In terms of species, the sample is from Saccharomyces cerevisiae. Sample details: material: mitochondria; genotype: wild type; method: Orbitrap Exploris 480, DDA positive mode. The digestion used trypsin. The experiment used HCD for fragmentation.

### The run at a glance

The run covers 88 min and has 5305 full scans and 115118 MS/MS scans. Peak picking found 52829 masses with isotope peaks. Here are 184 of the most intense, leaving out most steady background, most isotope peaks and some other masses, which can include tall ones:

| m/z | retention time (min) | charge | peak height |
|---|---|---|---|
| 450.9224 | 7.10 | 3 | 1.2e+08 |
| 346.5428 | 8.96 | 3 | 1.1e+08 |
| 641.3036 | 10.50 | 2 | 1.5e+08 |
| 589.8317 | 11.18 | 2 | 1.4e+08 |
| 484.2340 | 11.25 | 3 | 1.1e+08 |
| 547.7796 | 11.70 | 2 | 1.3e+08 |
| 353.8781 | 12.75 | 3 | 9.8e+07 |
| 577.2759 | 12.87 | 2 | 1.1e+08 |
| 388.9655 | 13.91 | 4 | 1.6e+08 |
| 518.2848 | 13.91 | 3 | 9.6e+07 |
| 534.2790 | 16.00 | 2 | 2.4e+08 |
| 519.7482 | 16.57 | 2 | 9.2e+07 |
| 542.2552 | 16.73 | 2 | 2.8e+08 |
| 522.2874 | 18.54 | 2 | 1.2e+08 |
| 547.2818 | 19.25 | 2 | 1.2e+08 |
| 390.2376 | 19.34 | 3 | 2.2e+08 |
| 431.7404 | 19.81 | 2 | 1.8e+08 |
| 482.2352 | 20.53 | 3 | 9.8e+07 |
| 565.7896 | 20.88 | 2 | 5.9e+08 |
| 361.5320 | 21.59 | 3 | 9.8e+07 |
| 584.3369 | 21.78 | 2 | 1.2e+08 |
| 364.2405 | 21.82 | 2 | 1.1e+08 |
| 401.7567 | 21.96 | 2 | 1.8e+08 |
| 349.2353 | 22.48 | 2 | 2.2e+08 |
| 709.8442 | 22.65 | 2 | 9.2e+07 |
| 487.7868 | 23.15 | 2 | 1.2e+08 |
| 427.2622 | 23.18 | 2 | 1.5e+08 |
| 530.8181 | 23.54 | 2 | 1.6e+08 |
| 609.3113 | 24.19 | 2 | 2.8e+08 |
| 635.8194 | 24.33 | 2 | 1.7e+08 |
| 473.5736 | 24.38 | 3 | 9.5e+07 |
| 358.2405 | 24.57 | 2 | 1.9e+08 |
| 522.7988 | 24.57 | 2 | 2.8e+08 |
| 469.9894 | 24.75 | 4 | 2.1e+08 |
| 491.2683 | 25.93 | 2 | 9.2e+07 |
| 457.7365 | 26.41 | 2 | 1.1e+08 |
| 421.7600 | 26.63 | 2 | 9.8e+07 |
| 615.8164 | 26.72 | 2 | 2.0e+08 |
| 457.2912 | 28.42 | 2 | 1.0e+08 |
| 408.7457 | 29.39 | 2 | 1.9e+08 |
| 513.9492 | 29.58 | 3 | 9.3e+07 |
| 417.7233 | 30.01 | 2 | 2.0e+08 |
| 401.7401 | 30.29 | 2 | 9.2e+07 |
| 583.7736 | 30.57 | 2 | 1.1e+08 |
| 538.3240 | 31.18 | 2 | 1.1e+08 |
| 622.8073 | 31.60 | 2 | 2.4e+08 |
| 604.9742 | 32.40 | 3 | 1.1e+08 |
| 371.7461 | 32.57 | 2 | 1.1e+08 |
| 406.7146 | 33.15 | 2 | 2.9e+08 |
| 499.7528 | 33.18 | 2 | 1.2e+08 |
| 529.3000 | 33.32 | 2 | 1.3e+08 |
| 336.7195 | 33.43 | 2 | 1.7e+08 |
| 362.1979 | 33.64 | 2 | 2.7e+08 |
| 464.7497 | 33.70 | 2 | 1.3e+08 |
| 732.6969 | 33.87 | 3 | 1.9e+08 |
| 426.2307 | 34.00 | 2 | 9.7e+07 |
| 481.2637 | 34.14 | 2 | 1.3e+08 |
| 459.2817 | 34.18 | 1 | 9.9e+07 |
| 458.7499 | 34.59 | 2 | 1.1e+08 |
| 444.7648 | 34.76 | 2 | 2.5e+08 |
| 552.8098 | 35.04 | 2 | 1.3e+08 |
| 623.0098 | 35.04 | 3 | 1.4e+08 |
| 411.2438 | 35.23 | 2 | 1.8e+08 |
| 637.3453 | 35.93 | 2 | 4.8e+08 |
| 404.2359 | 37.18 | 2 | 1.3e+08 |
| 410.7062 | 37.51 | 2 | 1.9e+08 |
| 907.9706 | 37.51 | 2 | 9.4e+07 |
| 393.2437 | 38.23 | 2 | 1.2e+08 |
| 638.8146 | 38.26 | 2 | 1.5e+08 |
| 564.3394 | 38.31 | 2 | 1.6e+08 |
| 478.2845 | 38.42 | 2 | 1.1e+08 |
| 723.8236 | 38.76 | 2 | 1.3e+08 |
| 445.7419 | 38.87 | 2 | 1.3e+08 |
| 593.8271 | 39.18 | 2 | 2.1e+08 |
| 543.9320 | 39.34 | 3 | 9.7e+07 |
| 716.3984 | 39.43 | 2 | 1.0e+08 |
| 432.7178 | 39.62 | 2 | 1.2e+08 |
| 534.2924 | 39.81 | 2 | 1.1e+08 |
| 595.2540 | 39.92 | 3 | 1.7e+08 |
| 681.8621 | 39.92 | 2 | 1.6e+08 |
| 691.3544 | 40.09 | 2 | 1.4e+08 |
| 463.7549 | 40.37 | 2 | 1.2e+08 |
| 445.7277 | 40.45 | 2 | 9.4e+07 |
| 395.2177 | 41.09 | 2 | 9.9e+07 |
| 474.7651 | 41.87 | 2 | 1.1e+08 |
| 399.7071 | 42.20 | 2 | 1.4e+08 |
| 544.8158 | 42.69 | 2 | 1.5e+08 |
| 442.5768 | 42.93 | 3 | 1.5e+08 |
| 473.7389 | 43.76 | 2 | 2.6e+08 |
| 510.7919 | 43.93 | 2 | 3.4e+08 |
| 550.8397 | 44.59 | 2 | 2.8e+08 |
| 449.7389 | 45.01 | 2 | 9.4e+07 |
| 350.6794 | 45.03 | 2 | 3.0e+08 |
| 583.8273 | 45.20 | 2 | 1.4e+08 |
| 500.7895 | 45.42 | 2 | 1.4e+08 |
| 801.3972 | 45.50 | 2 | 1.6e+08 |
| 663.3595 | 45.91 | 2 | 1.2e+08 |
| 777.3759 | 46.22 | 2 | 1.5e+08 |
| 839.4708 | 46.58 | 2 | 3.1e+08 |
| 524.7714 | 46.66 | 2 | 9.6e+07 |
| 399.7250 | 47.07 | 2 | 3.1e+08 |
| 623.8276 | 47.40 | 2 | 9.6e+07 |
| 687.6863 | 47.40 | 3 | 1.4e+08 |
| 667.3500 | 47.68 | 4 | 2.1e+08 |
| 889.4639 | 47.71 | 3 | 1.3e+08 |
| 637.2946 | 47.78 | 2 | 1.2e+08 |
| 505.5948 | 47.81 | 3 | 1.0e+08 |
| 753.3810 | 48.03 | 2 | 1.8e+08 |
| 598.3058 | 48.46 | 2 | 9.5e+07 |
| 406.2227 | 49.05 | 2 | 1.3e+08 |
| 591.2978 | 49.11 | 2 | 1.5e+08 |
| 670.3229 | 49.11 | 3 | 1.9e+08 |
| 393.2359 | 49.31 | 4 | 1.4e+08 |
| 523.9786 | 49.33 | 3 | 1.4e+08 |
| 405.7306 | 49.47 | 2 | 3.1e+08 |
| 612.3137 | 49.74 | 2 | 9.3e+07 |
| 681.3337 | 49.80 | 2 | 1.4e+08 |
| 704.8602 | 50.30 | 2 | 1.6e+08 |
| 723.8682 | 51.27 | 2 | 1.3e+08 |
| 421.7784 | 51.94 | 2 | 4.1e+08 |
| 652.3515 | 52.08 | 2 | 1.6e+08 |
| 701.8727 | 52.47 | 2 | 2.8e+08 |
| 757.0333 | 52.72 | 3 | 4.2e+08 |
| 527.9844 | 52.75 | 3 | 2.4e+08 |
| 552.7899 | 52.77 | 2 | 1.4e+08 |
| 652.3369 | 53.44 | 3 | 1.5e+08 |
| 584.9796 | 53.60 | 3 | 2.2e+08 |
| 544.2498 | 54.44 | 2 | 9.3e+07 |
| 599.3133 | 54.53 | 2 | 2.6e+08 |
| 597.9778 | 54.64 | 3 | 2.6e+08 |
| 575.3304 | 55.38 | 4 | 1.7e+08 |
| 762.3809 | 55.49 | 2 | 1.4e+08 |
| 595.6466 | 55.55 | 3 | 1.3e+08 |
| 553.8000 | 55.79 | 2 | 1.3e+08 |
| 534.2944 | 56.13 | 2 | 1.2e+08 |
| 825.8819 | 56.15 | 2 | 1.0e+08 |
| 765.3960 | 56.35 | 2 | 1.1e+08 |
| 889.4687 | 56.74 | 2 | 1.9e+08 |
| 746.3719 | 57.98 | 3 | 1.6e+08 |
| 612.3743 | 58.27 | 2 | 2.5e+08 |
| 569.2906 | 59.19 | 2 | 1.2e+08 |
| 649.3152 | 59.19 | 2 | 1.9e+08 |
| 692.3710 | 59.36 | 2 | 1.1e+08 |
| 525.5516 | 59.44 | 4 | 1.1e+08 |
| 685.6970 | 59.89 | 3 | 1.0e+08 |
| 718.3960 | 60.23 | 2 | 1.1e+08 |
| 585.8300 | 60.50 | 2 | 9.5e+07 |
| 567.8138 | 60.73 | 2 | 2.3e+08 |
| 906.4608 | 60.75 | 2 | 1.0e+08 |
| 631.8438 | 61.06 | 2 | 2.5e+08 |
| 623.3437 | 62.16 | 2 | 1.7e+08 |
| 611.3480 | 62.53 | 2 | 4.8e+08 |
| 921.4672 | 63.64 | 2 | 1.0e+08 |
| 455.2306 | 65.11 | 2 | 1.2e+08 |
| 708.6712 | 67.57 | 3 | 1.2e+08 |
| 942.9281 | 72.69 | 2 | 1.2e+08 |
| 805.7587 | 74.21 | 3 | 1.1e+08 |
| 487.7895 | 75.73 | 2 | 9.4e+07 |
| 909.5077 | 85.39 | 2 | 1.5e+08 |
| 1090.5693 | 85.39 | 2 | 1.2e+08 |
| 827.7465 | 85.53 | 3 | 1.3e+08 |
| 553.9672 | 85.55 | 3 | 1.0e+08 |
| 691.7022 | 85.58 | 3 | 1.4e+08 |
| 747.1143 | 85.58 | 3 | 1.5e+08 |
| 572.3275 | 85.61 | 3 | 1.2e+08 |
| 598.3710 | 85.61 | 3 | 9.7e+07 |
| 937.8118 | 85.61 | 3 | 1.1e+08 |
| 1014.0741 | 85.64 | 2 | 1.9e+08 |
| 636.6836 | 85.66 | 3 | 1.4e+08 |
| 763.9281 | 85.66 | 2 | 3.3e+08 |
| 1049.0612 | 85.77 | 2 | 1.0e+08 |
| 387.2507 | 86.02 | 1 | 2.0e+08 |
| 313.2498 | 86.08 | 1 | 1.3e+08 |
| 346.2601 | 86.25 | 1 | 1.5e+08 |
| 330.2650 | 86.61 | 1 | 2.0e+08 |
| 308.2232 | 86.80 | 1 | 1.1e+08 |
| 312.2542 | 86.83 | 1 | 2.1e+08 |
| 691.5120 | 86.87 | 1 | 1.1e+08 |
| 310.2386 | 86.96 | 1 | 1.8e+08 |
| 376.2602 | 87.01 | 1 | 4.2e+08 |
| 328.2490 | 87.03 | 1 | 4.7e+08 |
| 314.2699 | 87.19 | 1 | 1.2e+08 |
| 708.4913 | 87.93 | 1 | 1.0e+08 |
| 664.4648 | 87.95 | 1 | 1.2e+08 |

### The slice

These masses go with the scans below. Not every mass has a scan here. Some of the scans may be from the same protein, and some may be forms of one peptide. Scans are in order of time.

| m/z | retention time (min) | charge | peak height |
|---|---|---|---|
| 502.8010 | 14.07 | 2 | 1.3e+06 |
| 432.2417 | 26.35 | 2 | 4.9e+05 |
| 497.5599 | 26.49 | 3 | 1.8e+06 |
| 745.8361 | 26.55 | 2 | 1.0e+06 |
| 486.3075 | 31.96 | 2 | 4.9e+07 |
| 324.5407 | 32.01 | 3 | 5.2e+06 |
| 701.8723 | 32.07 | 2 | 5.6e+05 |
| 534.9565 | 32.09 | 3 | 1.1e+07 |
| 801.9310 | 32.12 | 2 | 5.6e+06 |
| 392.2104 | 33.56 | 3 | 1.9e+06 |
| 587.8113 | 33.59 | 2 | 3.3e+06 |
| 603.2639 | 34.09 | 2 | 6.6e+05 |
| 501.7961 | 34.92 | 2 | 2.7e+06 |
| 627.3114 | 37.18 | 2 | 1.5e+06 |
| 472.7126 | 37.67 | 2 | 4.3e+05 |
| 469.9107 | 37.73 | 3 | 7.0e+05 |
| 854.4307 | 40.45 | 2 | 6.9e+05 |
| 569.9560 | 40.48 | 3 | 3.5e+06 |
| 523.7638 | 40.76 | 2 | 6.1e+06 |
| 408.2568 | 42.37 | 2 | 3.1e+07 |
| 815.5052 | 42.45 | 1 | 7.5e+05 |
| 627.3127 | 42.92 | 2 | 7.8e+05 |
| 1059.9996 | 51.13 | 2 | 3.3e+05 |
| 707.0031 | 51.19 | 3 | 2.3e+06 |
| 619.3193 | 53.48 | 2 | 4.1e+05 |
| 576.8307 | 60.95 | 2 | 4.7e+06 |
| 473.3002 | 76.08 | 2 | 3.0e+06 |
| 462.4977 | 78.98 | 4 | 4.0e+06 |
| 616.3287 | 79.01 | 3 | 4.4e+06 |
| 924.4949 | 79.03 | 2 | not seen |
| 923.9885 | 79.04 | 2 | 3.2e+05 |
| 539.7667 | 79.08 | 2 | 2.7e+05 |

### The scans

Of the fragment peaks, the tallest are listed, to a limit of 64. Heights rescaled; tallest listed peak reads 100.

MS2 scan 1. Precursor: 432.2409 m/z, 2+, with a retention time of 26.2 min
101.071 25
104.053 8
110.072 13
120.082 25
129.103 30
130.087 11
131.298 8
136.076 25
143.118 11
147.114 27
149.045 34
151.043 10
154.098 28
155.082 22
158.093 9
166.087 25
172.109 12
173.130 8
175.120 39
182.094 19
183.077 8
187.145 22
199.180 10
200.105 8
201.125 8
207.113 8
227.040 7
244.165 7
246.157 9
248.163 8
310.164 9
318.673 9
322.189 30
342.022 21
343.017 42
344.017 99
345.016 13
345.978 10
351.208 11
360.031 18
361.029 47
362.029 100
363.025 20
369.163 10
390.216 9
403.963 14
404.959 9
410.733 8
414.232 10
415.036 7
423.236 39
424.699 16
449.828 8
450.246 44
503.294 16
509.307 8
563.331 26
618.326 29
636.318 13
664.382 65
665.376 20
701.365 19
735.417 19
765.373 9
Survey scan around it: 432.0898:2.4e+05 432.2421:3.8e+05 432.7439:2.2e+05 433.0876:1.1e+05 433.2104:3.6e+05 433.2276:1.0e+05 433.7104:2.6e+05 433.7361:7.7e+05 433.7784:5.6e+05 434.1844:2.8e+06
Ion assignments: y1 +R 175.120, y2 +F 322.189, y3 +Q 450.246, y4 +L 563.331, y5 +T 664.382, y6 +A 735.417, b2 +QA 200.105, b4 +TL 414.232, y1-NH3 158.093, b2-H2O 182.094, b2-NH3 183.077, a1 101.071, a2 172.109, prec-H2O++ 423.236, Imm-F 120.082
Best candidate: QATLQFR
Certainty: very strong, 99%
Could also be: none

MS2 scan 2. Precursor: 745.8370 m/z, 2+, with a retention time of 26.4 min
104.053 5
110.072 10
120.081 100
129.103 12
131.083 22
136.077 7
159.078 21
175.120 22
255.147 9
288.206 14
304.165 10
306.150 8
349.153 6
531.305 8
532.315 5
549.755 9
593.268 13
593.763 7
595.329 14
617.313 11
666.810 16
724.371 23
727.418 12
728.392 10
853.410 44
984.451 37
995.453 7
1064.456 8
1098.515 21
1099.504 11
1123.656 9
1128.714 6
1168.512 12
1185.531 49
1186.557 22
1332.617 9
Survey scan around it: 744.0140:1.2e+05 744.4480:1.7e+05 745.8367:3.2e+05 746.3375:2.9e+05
Ion assignments: y1 +R 175.120, y2 +E 304.165, y4 +YK 595.329, y5 +E 724.371, y6 +E 853.410, y7 +M 984.451, y8 +N 1098.515, y8++ 549.755, y9 +S 1185.531, y9++ 593.268, y10 +F 1332.617, y10++ 666.810, b2 +SA 159.078, b3 +F 306.150, y9-NH3 1168.512, a2 131.083, int. FSN 349.153, Imm-M 104.053, Imm-F 120.081, Imm-Y 136.077
Best candidate: SAFSNMEEYKER
Certainty: very strong, 99%
Could also be: none

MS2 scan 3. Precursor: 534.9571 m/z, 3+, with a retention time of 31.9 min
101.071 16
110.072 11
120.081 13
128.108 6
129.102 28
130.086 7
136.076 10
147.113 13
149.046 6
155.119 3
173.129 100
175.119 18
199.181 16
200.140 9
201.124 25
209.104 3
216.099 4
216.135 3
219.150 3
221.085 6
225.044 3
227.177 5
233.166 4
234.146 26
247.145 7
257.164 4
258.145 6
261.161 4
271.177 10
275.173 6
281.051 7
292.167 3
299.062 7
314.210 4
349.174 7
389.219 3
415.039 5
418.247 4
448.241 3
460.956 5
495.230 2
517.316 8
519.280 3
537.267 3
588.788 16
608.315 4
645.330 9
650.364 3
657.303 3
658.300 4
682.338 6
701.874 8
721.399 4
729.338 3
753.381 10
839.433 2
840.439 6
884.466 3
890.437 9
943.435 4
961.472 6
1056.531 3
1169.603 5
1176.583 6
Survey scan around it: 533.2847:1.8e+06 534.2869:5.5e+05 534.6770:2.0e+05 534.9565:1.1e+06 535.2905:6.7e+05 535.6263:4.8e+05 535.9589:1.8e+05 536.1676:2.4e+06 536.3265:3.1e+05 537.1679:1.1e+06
Ion assignments: y1 +K 147.113, y2 +S 234.146, y3 +D 349.174, y4 +V 448.241, y5 +A 519.280, y6 +Y 682.338, y7 +A 753.381, y8 +H 890.437, y9 +A 961.472, y11++ +SQ 588.788, y12++ +L 645.330, y13++ +L 701.874, b2 +TV 201.124, b3 +L 314.210, y1-H2O 129.102, y1-NH3 130.086, y2-H2O 216.135, a2 173.129, int. LL-CO 199.181, int. AH 209.104, int. SQ 216.099, int. LL 227.177, Imm-Q 101.071, Imm-H 110.072, Imm-Y 136.076
Best candidate: TVLLSQAHAYAVDSK
Certainty: very strong, 99%
Could also be: none

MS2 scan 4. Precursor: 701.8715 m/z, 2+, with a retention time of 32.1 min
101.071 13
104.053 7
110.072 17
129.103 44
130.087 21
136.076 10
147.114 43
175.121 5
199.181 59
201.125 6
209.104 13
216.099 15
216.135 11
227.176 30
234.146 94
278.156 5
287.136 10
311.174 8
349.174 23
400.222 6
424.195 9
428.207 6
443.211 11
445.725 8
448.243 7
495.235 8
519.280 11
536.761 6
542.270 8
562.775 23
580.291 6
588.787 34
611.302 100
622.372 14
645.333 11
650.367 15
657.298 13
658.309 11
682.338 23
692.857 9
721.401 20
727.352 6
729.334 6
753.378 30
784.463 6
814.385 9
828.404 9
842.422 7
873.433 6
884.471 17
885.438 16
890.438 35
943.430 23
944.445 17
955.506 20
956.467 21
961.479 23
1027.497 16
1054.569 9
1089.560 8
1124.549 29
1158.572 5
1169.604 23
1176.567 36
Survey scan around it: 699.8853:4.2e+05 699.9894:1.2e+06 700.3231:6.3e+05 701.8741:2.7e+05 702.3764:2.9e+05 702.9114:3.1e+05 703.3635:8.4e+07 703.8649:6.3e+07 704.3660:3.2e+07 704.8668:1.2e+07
Against scan 3, the neutral mass is about 200.12 Da lighter. The two peak together, so the shorter may have broken off the longer in the ion source. Shared peaks include that scan's y4, y5, y6, y7, y8, y9, y11++ and y12++.
Ion assignments: y1 +K 147.114, y2 +S 234.146, y3 +D 349.174, y4 +V 448.243, y5 +A 519.280, y6 +Y 682.338, y7 +A 753.378, y8 +H 890.438, y8++ 445.725, y9 +A 961.479, y11 +SQ 1176.567, y11++ 588.787, y12++ +L 645.333, b2 +LL 227.176, b6 650.367, b7 +A 721.401, b8 +Y 884.471, b9 +A 955.506, b10 +V 1054.569, b11 +D 1169.604, y1-H2O 129.103, y1-NH3 130.087, y2-H2O 216.135, y9-NH3 944.445, y10-NH3++ 536.761, y11-H2O 1158.572, a2 199.181, a6 622.372, prec-H2O++ 692.857, int. LS 201.125, int. AH 209.104, int. SQ 216.099, int. SQA 287.136, int. LSQA 400.222, int. SQAH 424.195, Imm-Q 101.071, Imm-H 110.072, Imm-Y 136.076
Best candidate: LLSQAHAYAVDSK
Certainty: very strong, 99%
Could also be: none

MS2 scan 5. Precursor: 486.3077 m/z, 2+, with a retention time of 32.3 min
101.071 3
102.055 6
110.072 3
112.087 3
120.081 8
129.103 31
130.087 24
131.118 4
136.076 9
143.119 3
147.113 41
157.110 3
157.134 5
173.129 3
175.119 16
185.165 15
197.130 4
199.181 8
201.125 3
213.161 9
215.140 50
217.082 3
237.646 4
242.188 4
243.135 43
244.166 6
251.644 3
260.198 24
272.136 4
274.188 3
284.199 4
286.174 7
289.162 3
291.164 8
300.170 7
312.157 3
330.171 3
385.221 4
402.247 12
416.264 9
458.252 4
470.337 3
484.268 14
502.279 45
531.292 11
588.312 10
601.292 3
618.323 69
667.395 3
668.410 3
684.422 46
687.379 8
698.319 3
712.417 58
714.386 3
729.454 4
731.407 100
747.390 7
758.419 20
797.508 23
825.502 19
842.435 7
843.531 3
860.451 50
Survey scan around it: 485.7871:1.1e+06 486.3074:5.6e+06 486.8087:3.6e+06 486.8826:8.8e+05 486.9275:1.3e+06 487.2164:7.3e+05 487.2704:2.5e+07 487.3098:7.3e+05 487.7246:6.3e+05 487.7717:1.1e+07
Ion assignments: y1 +K 147.113, y2 +L 260.198, y4 +PI 470.337, b4 502.279, b4++ 251.644, b5++ +P 300.170, b6 +I 712.417, b7 +L 825.502, y1-H2O 129.103, y1-NH3 130.087, y2-H2O 242.188, b4-H2O 484.268, b5-H2O++ 291.164, a6 684.422, a7 797.508, Imm-R-NH3 112.087, Imm-F 120.081
Best candidate: RFPTPILK
Certainty: strong, 95%
Could also be: none

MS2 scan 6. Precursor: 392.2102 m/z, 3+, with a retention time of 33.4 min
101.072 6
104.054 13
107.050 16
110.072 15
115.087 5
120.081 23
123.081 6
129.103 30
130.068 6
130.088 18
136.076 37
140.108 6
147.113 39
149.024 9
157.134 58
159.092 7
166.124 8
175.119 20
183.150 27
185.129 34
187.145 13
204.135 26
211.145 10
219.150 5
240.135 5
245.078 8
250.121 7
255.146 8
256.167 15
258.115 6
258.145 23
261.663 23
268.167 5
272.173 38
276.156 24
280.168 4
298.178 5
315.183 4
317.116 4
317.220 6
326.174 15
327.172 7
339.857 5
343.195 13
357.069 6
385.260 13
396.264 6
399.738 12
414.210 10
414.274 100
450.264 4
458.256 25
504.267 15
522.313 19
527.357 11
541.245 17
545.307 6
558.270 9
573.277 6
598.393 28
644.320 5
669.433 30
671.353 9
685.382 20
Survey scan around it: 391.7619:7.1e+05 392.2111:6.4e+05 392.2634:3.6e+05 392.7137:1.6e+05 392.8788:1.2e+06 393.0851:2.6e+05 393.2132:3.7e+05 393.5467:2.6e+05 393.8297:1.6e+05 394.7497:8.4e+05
Ion assignments: y1 +K 147.113, y2 +E 276.156, y4 +ID 504.267, b2 +KW 315.183, b4 +EN 558.270, b5 +L 671.353, y1-H2O 129.103, y1-NH3 130.088, y2-H2O 258.145, y2-NH3++ 130.068, b4-NH3 541.245, b5-H2O++ 327.172, Imm-W 159.092
Best candidate: KWENLIDEK
Certainty: very strong, 99%
Could also be: none

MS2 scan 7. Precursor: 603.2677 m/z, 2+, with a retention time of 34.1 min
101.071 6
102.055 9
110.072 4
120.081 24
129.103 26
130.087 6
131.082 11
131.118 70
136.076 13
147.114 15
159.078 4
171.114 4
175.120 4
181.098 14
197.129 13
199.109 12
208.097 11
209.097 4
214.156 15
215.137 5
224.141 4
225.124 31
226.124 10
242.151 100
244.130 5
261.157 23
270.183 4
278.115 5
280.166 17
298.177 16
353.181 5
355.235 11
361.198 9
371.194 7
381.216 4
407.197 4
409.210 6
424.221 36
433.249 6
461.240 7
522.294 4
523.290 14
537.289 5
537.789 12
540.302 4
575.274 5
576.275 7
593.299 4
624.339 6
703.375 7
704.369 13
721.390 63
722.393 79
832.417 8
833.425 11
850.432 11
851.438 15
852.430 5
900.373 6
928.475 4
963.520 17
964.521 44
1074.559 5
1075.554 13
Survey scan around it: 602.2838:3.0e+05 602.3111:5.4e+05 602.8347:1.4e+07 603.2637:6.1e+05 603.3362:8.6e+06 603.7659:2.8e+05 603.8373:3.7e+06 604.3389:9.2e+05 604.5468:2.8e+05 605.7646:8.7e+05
Ion assignments: y1 +K 147.114, y7 900.373, b2 +SA 159.078, y1-H2O 129.103, y1-NH3 130.087, a2 131.082, Imm-E 102.055, Imm-F 120.081, Imm-Y 136.076
Best candidate: SAFSNMEEYK
Certainty: strong, 85%
Could also be: none

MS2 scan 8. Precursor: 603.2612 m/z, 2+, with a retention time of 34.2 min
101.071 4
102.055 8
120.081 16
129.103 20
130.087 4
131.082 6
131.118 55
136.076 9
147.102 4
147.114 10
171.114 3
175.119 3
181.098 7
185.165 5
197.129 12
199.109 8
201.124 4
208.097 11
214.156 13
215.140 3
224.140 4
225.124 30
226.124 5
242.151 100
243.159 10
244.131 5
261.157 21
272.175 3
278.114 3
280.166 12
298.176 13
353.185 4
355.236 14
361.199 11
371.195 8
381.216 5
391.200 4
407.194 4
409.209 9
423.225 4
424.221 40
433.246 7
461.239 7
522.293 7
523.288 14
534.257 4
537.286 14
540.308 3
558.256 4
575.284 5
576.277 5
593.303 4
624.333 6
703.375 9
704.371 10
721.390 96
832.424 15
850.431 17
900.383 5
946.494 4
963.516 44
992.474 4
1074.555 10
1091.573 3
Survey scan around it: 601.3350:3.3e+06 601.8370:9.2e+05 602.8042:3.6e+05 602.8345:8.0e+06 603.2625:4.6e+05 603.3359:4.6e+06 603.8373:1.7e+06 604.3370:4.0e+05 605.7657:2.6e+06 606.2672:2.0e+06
Ion assignments: y1 +K 147.114, y7 900.383, y1-H2O 129.103, y1-NH3 130.087, a2 131.082, Imm-E 102.055, Imm-F 120.081, Imm-Y 136.076
Best candidate: SAFSNMEEYK
Certainty: weak, 60%
Could also be: none

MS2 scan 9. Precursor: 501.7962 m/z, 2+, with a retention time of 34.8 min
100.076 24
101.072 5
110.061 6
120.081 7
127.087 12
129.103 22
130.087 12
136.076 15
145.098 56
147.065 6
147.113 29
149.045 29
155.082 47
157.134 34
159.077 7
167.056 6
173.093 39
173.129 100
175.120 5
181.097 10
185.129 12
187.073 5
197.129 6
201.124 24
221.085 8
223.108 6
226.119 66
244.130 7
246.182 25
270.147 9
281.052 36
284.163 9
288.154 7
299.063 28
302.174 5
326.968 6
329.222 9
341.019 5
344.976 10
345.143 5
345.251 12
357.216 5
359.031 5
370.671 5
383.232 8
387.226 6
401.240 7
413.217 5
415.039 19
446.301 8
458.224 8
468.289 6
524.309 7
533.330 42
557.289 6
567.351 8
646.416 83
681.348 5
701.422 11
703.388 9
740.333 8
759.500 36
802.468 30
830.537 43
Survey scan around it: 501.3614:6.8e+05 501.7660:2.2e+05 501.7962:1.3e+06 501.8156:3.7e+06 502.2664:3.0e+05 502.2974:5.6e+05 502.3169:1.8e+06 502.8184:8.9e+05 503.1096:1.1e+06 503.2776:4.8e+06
Ion assignments: y1 +K 147.113, y2 +V 246.182, y3 +V 345.251, y7 701.422, y8 +T 802.468, b2 +SI 201.124, b3 +T 302.174, y1-H2O 129.103, y1-NH3 130.087, b3-H2O 284.163, a2 173.129, int. TGAD 345.143
Best candidate: SITGADLVVK
Certainty: very strong, 99%
Could also be: none
Probable second peptide in the scan: ATAIISTVVK, 2+, precursor 501.82. Ions: b2 173.093, b3 244.130, b4 357.216, y4 446.301, y5 533.330, y6 646.416, y7 759.500, y8 830.537

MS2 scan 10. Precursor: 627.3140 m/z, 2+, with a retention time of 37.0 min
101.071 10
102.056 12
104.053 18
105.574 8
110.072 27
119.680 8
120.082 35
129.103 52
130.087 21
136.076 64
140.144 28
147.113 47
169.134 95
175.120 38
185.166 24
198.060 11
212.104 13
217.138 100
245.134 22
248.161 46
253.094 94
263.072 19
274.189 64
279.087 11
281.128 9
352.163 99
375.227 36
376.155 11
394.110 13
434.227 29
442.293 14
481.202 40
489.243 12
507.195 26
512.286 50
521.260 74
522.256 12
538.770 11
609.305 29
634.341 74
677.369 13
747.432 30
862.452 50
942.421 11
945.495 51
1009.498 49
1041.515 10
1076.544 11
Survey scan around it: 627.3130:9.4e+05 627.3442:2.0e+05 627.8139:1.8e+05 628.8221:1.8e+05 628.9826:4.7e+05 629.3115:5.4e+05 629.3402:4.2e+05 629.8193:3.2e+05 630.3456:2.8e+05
Ion assignments: y1 +K 147.113, y2 +T 248.161, y4 +GE 434.227, y5 +S 521.260, y6 +I 634.341, y7 +I 747.432, y8 +D 862.452, y9 +M[Oxidation] 1009.498, b2 +LM 245.134, b4 +M[Oxidation]D 507.195, y1-H2O 129.103, y1-NH3 130.087, y9-CH4SO 945.495, a2 217.138, int. M[Oxidation]DI 376.155, int. MM[Oxidation]D 394.110, int. M[Oxidation]DII 489.243, Imm-E 102.056, Imm-M 104.053
Best candidate: LMM[Oxidation]DIISGETK
Certainty: very strong, 99%
Could also be: none

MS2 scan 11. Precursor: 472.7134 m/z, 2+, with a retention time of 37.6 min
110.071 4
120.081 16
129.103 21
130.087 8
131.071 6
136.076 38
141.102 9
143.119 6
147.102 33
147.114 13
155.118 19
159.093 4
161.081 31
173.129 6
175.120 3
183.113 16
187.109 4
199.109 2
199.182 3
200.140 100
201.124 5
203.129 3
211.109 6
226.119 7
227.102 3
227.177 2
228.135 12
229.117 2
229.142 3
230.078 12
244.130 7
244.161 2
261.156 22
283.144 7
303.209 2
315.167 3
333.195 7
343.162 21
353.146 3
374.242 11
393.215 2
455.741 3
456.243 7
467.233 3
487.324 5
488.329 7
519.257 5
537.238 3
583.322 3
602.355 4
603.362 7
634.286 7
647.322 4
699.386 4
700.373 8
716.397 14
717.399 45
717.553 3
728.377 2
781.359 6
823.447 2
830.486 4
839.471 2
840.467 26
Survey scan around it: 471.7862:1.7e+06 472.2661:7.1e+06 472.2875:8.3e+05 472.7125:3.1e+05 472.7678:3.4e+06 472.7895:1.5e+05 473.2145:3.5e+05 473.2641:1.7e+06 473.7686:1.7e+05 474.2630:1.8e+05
Ion assignments: y1 +K 147.114, y2 +W 333.195, y4 +GE 519.257, y5 +D 634.286, y6 +F 781.359, y1-H2O 129.103, y1-NH3 130.087, a2 283.144, Imm-F 120.081, Imm-Y 136.076, Imm-W 159.093
Best candidate: YFDGEWK
Certainty: very strong, 98%
Could also be: none

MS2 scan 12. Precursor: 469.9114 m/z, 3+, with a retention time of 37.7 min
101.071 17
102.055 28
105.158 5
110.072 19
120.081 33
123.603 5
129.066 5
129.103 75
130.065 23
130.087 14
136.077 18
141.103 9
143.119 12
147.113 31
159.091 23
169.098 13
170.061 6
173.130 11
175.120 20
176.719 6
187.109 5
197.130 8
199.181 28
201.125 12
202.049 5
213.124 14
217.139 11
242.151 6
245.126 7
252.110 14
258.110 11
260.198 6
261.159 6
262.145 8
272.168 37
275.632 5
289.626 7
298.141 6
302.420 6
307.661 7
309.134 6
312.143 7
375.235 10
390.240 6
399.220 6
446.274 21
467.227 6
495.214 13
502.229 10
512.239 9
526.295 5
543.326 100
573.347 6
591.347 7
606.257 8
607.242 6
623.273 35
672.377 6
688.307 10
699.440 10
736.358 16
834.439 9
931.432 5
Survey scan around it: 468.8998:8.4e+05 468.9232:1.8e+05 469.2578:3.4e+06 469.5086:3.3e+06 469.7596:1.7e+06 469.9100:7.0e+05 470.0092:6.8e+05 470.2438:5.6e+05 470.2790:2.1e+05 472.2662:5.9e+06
Ion assignments: y1 +R 175.120, y3 +LS 375.235, y4 +A 446.274, y5 +P 543.326, y5++ 272.168, y6 +E 672.377, b2 +NH 252.110, b3 +G 309.134, b4 +W 495.214, b5 +Q 623.273, b5++ 312.143, b6 +L 736.358, y2-NH3 245.126, y5-NH3 526.295, b5-NH3 606.257, int. EPA 298.141, Imm-Q 101.071, Imm-E 102.055, Imm-H 110.072, Imm-W 159.091
Best candidate: NHGWQLEPALSR
Certainty: very strong, 99%
Could also be: none

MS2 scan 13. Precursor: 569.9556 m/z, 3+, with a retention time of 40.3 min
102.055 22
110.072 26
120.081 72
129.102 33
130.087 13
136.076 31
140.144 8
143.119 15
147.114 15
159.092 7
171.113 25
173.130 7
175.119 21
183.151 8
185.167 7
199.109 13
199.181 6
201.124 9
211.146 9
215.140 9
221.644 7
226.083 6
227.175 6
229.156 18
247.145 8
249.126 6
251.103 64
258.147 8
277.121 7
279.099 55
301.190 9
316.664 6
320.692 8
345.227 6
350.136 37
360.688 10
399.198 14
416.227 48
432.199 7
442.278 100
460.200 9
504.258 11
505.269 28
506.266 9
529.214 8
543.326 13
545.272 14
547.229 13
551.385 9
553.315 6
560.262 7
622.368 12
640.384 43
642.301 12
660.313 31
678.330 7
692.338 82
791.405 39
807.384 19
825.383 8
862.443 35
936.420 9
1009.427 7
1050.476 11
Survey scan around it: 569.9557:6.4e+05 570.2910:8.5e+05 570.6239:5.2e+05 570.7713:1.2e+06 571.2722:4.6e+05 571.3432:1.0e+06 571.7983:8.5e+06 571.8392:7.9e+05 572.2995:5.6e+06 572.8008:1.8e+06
Ion assignments: y1 +R 175.119, y3 +LG 345.227, y4 +P 442.278, y4++ 221.644, y5 +T 543.326, y6 +P 640.384, y6++ 320.692, b6 678.330, b7 +F 825.383, y6-H2O 622.368, b4-H2O 460.200, b5-H2O 547.229, b6-H2O 660.313, b7-H2O 807.384, b8-H2O 936.420, b9-H2O 1050.476, a1 102.055, a2 199.109, Imm-H 110.072, Imm-F 120.081
Best candidate: EPNHSIFENPTPLGR
Certainty: very strong, 99%
Could also be: none

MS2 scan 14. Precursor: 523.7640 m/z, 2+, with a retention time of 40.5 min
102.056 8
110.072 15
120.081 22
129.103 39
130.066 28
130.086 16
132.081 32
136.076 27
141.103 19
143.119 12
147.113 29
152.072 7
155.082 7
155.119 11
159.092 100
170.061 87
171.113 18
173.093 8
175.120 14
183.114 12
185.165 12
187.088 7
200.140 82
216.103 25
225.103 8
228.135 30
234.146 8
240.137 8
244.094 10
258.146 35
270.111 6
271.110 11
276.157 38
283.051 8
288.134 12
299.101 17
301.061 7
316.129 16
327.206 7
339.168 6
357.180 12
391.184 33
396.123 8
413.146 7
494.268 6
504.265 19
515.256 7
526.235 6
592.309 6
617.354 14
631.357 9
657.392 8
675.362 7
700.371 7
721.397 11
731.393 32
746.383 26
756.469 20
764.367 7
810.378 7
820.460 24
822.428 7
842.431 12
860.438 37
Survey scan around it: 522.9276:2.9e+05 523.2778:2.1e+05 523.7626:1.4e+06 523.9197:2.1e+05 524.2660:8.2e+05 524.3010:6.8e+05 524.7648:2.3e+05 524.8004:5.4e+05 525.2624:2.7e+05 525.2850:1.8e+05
Compared with scan 6, the neutral mass is about 128.10 Da lighter. Shared peaks include scan 6's y1, y2 and y4.
Ion assignments: y1 +K 147.113, y2 +E 276.157, y3 +D 391.184, y4 +I 504.265, y5 +L 617.354, y6 +N 731.393, y7 +E 860.438, b2 +WE 316.129, y1-H2O 129.103, y1-NH3 130.086, y2-H2O 258.146, y7-H2O 842.431, b3-NH3 413.146, b4-NH3 526.235, a2 288.134, prec-NH3++ 515.256, int. ENL-H2O 339.168, int. ENL 357.180, Imm-E 102.056, Imm-W 159.092
Best candidate: WENLIDEK
Certainty: very strong, 99%
Could also be: none

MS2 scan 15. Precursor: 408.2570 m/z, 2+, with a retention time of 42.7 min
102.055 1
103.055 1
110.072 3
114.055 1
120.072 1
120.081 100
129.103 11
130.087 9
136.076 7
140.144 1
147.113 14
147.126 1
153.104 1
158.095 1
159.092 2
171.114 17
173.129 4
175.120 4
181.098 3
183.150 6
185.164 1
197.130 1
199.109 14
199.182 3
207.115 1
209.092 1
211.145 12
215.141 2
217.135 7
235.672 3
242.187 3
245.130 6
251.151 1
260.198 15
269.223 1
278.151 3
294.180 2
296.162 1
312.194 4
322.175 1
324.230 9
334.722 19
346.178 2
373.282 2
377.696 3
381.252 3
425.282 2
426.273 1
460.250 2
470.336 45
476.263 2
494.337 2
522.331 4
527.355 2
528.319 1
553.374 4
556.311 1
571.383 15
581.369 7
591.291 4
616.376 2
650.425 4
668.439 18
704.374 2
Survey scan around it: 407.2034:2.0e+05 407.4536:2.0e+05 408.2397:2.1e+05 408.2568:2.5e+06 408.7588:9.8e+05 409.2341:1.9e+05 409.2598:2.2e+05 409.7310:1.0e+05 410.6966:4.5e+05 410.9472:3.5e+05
Against scan 5, the neutral mass is about 156.10 Da lighter. Recurring here: that scan's y1, y2 and y4. Shifted by that mass: scan 5's b4 to 346.178 (b3 here), b6 to 556.311 (b5 here).
Ion assignments: y1 +K 147.113, y2 +L 260.198, y3 +I 373.282, y4 +P 470.336, y4++ 235.672, y5 +T 571.383, y6 +P 668.439, y6++ 334.722, b2 +FP 245.130, b3 +T 346.178, b5 +PI 556.311, y1-H2O 129.103, y1-NH3 130.087, y2-H2O 242.187, y5-H2O 553.374, y6-H2O 650.425, a2 217.135, a5 528.319, int. PT-CO 171.114, int. PT-H2O 181.098, int. PI-CO 183.150, int. PT 199.109, int. PI 211.145, int. PTP-H2O 278.151, int. TPI-H2O 294.180, int. PTP 296.162, int. TPI 312.194, int. PIL 324.230, int. PTPIL 522.331, Imm-F 120.081
Best candidate: FPTPILK
Certainty: very strong, 99%
Could also be: none

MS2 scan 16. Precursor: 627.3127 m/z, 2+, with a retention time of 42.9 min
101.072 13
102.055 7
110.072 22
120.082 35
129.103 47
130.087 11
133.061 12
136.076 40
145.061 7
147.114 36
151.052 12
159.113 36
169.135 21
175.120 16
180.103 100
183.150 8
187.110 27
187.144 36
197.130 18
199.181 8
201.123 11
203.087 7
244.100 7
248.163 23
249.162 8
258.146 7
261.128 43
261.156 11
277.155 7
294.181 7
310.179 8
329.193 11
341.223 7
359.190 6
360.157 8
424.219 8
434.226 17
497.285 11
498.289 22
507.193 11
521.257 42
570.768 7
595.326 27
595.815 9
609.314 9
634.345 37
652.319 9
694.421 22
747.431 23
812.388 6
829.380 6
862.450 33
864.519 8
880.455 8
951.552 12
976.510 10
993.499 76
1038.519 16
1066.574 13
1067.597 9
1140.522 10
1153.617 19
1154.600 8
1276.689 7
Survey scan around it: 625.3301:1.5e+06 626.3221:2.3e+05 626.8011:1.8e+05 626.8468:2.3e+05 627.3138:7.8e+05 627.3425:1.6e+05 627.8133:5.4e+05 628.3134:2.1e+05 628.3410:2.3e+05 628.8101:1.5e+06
The same precursor as scan 10, but 6 min later. A modification may sit on another residue here, which would move the fragments between the two sites. Shared peaks include scan 10's b4, y1, y2, y4, y5, y6, y7 and y8.
Ion assignments: y1 +K 147.114, y2 +T 248.163, y4 +GE 434.226, y5 +S 521.257, y6 +I 634.345, y7 +I 747.431, y8 +D 862.450, y9 +M 993.499, y10 +M[Oxidation] 1140.522, y10++ 570.768, b2 +LM[Oxidation] 261.128, b4 +MD 507.193, y1-H2O 129.103, y1-NH3 130.087, y3-H2O 359.190, b2-CH4SO 197.130, int. ISG 258.146, Imm-E 102.055
Best candidate: LM[Oxidation]MDIISGETK
Certainty: very strong, 99%
Could also be: none

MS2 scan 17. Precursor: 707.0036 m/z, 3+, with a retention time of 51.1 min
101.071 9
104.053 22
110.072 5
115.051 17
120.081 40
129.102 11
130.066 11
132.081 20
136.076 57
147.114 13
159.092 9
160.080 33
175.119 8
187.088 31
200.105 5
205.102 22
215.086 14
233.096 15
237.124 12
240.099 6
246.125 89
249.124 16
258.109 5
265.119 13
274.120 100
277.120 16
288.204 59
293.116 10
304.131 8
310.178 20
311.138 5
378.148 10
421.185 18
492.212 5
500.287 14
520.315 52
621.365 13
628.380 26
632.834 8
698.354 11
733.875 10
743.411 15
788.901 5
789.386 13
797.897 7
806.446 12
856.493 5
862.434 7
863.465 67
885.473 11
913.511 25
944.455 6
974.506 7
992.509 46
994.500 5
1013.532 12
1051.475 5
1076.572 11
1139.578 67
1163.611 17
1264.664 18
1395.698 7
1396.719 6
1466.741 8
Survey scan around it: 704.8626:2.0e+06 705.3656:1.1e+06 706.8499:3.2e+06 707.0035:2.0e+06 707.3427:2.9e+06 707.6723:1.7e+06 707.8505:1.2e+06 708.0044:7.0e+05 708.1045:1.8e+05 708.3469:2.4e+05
Ion assignments: y1 +R 175.119, y2 +L 288.204, y4 +PD 500.287, y5 +K 628.380, y6 +D 743.411, y7 +I 856.493, y8 +G 913.511, y9 +Y 1076.572, y10 +S 1163.611, y11 +T 1264.664, y11++ 632.834, y12 +M 1395.698, y12++ 698.354, y13 +A 1466.741, y13++ 733.875, y14++ +Q 797.897, y15++ +E 862.434, b2 +MT 233.096, y14-H2O++ 788.901, y14-NH3++ 789.386, b2-H2O 215.086, b3-H2O 378.148, a2 205.102, int. AMT 304.131, int. YEQA 492.212, Imm-Q 101.071, Imm-M 104.053, Imm-Y 136.076
Best candidate: MTYEQAMTSYGIDKPDLR
Certainty: very strong, 99%
Could also be: none
Probable second peptide in the scan: SWFEGGQTPIYK, 2+, precursor 706.85. Ions: y1 147.114, b2 274.120, y2 310.178, y4 520.315, y5 621.365, y7 806.446, y8 863.465, y9 992.509, y10 1139.578

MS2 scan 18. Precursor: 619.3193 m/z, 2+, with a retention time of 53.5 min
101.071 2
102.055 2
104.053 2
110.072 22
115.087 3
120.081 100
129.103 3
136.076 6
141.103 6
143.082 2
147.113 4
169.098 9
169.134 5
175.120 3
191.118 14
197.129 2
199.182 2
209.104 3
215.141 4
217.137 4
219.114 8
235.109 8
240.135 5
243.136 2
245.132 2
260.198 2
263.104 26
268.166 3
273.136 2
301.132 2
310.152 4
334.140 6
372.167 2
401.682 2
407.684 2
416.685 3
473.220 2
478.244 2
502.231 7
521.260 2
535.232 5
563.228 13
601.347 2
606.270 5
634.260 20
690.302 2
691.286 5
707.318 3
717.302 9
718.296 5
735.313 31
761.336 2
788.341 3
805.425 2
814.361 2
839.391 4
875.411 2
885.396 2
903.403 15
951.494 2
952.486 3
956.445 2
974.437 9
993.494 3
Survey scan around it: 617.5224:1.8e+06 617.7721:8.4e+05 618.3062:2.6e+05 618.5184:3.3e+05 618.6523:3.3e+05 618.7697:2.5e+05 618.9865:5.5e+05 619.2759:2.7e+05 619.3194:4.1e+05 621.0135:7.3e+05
Against scan 16, this peptide measures about 15.99 Da lighter. The peaks in common include scan 16's y1, y5 and y9.
Ion assignments: y1 +K 147.113, y5 521.260, y9 993.494, b2 +LM 245.132, y1-H2O 129.103, a2 217.137, Imm-E 102.055, Imm-M 104.053
Best candidate: LMMDIISGETK
Certainty: strong, 90%
Could also be: none

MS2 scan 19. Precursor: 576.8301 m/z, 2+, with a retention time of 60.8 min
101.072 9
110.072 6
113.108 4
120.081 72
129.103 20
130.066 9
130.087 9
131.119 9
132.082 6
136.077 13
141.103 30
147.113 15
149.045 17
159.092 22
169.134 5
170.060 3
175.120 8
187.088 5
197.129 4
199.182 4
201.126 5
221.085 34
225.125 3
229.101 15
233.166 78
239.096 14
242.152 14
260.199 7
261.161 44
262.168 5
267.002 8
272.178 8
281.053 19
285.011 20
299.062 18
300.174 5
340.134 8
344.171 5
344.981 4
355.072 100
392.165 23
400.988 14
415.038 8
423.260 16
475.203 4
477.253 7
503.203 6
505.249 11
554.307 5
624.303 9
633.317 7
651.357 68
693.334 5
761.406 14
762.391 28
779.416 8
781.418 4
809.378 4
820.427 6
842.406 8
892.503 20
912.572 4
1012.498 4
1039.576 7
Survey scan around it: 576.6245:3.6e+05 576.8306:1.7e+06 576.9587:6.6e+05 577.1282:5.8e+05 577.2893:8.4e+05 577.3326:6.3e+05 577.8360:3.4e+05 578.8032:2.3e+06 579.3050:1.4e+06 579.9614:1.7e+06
Ion assignments: y1 +K 147.113, y2 +L 260.199, y3 +Y 423.260, y4 +M 554.307, y5 +P 651.357, y6 +Q 779.416, y7 +I 892.503, y8 +F 1039.576, b2 +LF 261.161, y1-H2O 129.103, y1-NH3 130.087, y6-NH3 762.391, a2 233.166, int. PMY 392.165, int. PMYL 505.249, Imm-Q 101.072, Imm-F 120.081, Imm-Y 136.077
Best candidate: LFIQPMYLK
Certainty: very strong, 99%
Could also be: none

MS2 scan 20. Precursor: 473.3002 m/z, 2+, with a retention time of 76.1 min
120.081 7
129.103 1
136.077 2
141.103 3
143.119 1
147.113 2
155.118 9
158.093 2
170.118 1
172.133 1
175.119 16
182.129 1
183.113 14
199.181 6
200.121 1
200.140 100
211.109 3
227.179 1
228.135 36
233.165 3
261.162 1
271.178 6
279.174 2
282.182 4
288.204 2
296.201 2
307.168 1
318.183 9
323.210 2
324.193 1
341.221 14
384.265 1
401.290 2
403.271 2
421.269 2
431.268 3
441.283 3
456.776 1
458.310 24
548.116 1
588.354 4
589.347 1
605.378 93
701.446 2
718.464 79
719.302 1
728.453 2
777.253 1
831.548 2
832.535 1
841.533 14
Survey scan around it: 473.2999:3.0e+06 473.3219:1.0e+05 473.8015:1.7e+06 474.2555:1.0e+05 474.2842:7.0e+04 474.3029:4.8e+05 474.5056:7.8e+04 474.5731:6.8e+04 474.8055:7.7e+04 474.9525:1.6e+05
Ion assignments: y1 +R 175.119, y2 +L 288.204, y3 +L 401.290, y4 +G 458.310, y5 +F 605.378, y6 +I 718.464, y7 +L 831.548, b2 +NL 228.135, b3 +I 341.221, y1-NH3 158.093, y2-NH3 271.178, y3-NH3 384.265, y4-NH3 441.283, y5-NH3 588.354, b2-NH3 211.109, b3-H2O 323.210, b3-NH3 324.193, a2 200.140, int. IF-CO 233.165, int. IF 261.162, int. IFG 318.183, int. LIFG 431.268, Imm-F 120.081
Best candidate: NLIFGLLR
Certainty: very strong, 99%
Could also be: none

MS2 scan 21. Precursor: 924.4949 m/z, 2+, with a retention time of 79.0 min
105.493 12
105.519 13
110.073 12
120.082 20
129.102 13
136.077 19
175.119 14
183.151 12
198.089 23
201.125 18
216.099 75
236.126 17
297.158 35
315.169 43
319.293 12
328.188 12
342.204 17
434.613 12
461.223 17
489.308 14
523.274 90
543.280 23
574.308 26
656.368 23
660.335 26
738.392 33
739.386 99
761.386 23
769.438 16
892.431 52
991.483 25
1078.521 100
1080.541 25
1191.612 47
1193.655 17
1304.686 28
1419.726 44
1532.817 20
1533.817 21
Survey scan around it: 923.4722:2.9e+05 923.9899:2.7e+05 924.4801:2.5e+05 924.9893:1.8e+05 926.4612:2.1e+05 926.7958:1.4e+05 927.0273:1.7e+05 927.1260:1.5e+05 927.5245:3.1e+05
Ion assignments: y1 +R 175.119, y4 +PHN 523.274, y5 +H 660.335, y6 +T 761.386, y7 +M 892.431, y8 +V 991.483, y9 +S 1078.521, y10 +L 1191.612, y11 +L 1304.686, y12 +D 1419.726, y13 +L 1532.817, b2 +NT 216.099, b3 +V 315.169, b5 +LD 543.280, b6 +L 656.368, b7 +L 769.438, b2-H2O 198.089, b3-H2O 297.158, int. TV 201.125, int. VLD 328.188, int. LDL 342.204, Imm-H 110.073, y13 isotope 1533.817
Best candidate: NTVLDLLSVMTHPHNR picked at isotope +1
Certainty: strong, 90%
Could also be: none

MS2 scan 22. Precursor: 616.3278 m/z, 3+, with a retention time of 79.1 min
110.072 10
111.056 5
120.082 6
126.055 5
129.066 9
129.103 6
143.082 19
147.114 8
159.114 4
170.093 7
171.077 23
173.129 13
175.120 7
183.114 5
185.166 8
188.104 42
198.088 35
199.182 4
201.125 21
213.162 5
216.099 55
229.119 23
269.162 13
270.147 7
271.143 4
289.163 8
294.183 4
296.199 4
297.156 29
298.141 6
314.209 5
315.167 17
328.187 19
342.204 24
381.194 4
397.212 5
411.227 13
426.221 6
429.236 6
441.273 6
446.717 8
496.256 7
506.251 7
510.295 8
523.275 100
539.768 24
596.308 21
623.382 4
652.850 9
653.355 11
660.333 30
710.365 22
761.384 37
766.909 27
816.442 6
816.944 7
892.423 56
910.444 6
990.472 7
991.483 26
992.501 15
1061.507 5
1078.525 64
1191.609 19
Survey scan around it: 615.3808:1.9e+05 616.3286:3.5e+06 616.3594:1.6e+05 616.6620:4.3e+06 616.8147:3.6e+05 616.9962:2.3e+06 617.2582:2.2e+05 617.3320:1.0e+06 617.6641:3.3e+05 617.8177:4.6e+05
Ion assignments: y1 +R 175.120, y2 +N 289.163, y3 +H 426.221, y4 +P 523.275, y5 +H 660.333, y6 +T 761.384, y6++ 381.194, y7 +M 892.423, y7++ 446.717, y8 +V 991.483, y9 +S 1078.525, y9++ 539.768, y10 +L 1191.609, y10++ 596.308, y11++ +L 652.850, y12++ +D 710.365, y13++ +L 766.909, y14++ +V 816.442, b2 +NT 216.099, b3 +V 315.167, y4-NH3 506.251, y9-NH3 1061.507, b2-H2O 198.088, b3-H2O 297.156, b3-NH3 298.141, b4-NH3 411.227, a2 188.104, int. TV-CO 173.129, int. TV-H2O 183.114, int. VL-CO 185.166, int. TV 201.125, int. VL 213.162, int. LD 229.119, int. TVL-H2O 296.199, int. TVL 314.209, int. VLD 328.187, int. LDL 342.204, int. TVLD 429.236, int. VLDL 441.273, Imm-H 110.072, y11++ isotope 653.355, y14++ isotope 816.944
Best candidate: NTVLDLLSVMTHPHNR
Certainty: very strong, 99%
Could also be: none

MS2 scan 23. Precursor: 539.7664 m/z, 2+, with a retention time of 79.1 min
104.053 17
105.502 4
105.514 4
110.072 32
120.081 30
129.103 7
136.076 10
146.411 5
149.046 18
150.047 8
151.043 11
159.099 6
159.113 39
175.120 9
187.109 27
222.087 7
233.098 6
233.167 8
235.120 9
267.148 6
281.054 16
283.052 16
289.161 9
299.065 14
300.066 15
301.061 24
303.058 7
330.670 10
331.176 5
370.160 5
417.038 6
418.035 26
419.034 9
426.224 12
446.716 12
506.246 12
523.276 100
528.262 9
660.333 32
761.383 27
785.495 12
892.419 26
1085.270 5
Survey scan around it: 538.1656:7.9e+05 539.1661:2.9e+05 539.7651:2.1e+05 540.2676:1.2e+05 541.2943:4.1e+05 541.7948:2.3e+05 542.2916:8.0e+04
Compared with scan 22, this peptide measures about 768.44 Da lighter. Shared peaks include that scan's y1, y2, y3, y4, y5, y6, y7 and y7++.
Ion assignments: y1 +R 175.120, y2 +N 289.161, y3 +H 426.224, y4 +P 523.276, y5 +H 660.333, y5++ 330.670, y6 +T 761.383, y7 +M 892.419, y7++ 446.716, b2 +SV 187.109, y4-NH3 506.246, a2 159.113, int. MT 233.098, int. HP 235.120, Imm-M 104.053, Imm-H 110.072
Best candidate: SVMTHPHNR
Certainty: very strong, 99%
Could also be: none

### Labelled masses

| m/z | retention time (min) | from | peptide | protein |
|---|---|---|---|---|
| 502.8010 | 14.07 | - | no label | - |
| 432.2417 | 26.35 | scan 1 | QATLQFR | UBX2 |
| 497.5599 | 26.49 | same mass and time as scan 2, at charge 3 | SAFSNMEEYKER | MSD1 |
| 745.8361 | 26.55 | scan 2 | SAFSNMEEYKER | MSD1 |
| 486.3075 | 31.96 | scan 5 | RFPTPILK | ATP18 |
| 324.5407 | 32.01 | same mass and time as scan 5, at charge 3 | RFPTPILK | ATP18 |
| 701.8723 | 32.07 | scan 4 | LLSQAHAYAVDSK | RSM23 |
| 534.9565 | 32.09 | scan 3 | TVLLSQAHAYAVDSK | RSM23 |
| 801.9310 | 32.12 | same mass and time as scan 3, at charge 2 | TVLLSQAHAYAVDSK | RSM23 |
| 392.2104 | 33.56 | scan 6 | KWENLIDEK | RSM23 |
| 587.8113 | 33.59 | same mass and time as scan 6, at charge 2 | KWENLIDEK | RSM23 |
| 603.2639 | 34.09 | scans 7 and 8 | SAFSNMEEYK | MSD1 |
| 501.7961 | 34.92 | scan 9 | SITGADLVVK | MSD1 |
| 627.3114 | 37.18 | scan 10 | LMM[Oxidation]DIISGETK | RSM23 |
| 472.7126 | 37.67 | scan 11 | YFDGEWK | UBX2 |
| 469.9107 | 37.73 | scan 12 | NHGWQLEPALSR | UBX2 |
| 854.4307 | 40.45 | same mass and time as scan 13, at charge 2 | EPNHSIFENPTPLGR | MSD1 |
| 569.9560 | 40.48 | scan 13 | EPNHSIFENPTPLGR | MSD1 |
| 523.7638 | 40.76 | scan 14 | WENLIDEK | RSM23 |
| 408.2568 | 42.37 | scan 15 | FPTPILK | ATP18 |
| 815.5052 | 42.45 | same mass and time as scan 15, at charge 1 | FPTPILK | ATP18 |
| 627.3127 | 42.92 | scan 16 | LM[Oxidation]MDIISGETK | RSM23 |
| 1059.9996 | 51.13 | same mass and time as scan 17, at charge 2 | MTYEQAMTSYGIDKPDLR | MSD1 |
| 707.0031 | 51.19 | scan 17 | MTYEQAMTSYGIDKPDLR | MSD1 |
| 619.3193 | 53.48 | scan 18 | LMMDIISGETK | RSM23 |
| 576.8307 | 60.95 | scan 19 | LFIQPMYLK | RSM23 |
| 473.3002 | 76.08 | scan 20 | NLIFGLLR | MSD1 |
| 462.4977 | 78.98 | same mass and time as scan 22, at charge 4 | NTVLDLLSVMTHPHNR | RSM23 |
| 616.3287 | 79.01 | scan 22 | NTVLDLLSVMTHPHNR | RSM23 |
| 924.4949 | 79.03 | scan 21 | NTVLDLLSVMTHPHNR picked at isotope +1 | RSM23 |
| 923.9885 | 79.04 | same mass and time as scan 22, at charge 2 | NTVLDLLSVMTHPHNR | RSM23 |
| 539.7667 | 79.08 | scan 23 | SVMTHPHNR | RSM23 |

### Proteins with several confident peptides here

- Scans 1, 11 and 12: 3 peptides of UBX domain-containing protein 2 (UBX2, Q04228). These scans cover residues 44-62 and 431-437 of its 584 residues.
- Scans 2, 7, 9, 13, 17 and 20: 6 peptides of Aspartate--tRNA ligase, mitochondrial (MSD1, P15179). These scans cover residues 66-73, 320-337, 369-380, 444-458 and 627-636 of its 658 residues. Scan 8 may belong here too.
- Scans 3, 4, 6, 10, 14, 16, 18, 19, 21, 22 and 23: 8 peptides of Small ribosomal subunit protein mS29 (RSM23, Q01163). These scans cover residues 157-171, 198-206, 253-268, 323-333 and 421-429 of its 450 residues.
- Scans 5 and 15: 2 peptides of ATP synthase subunit J, mitochondrial (ATP18, P81450). These scans cover residues 4-11 of its 59 residues.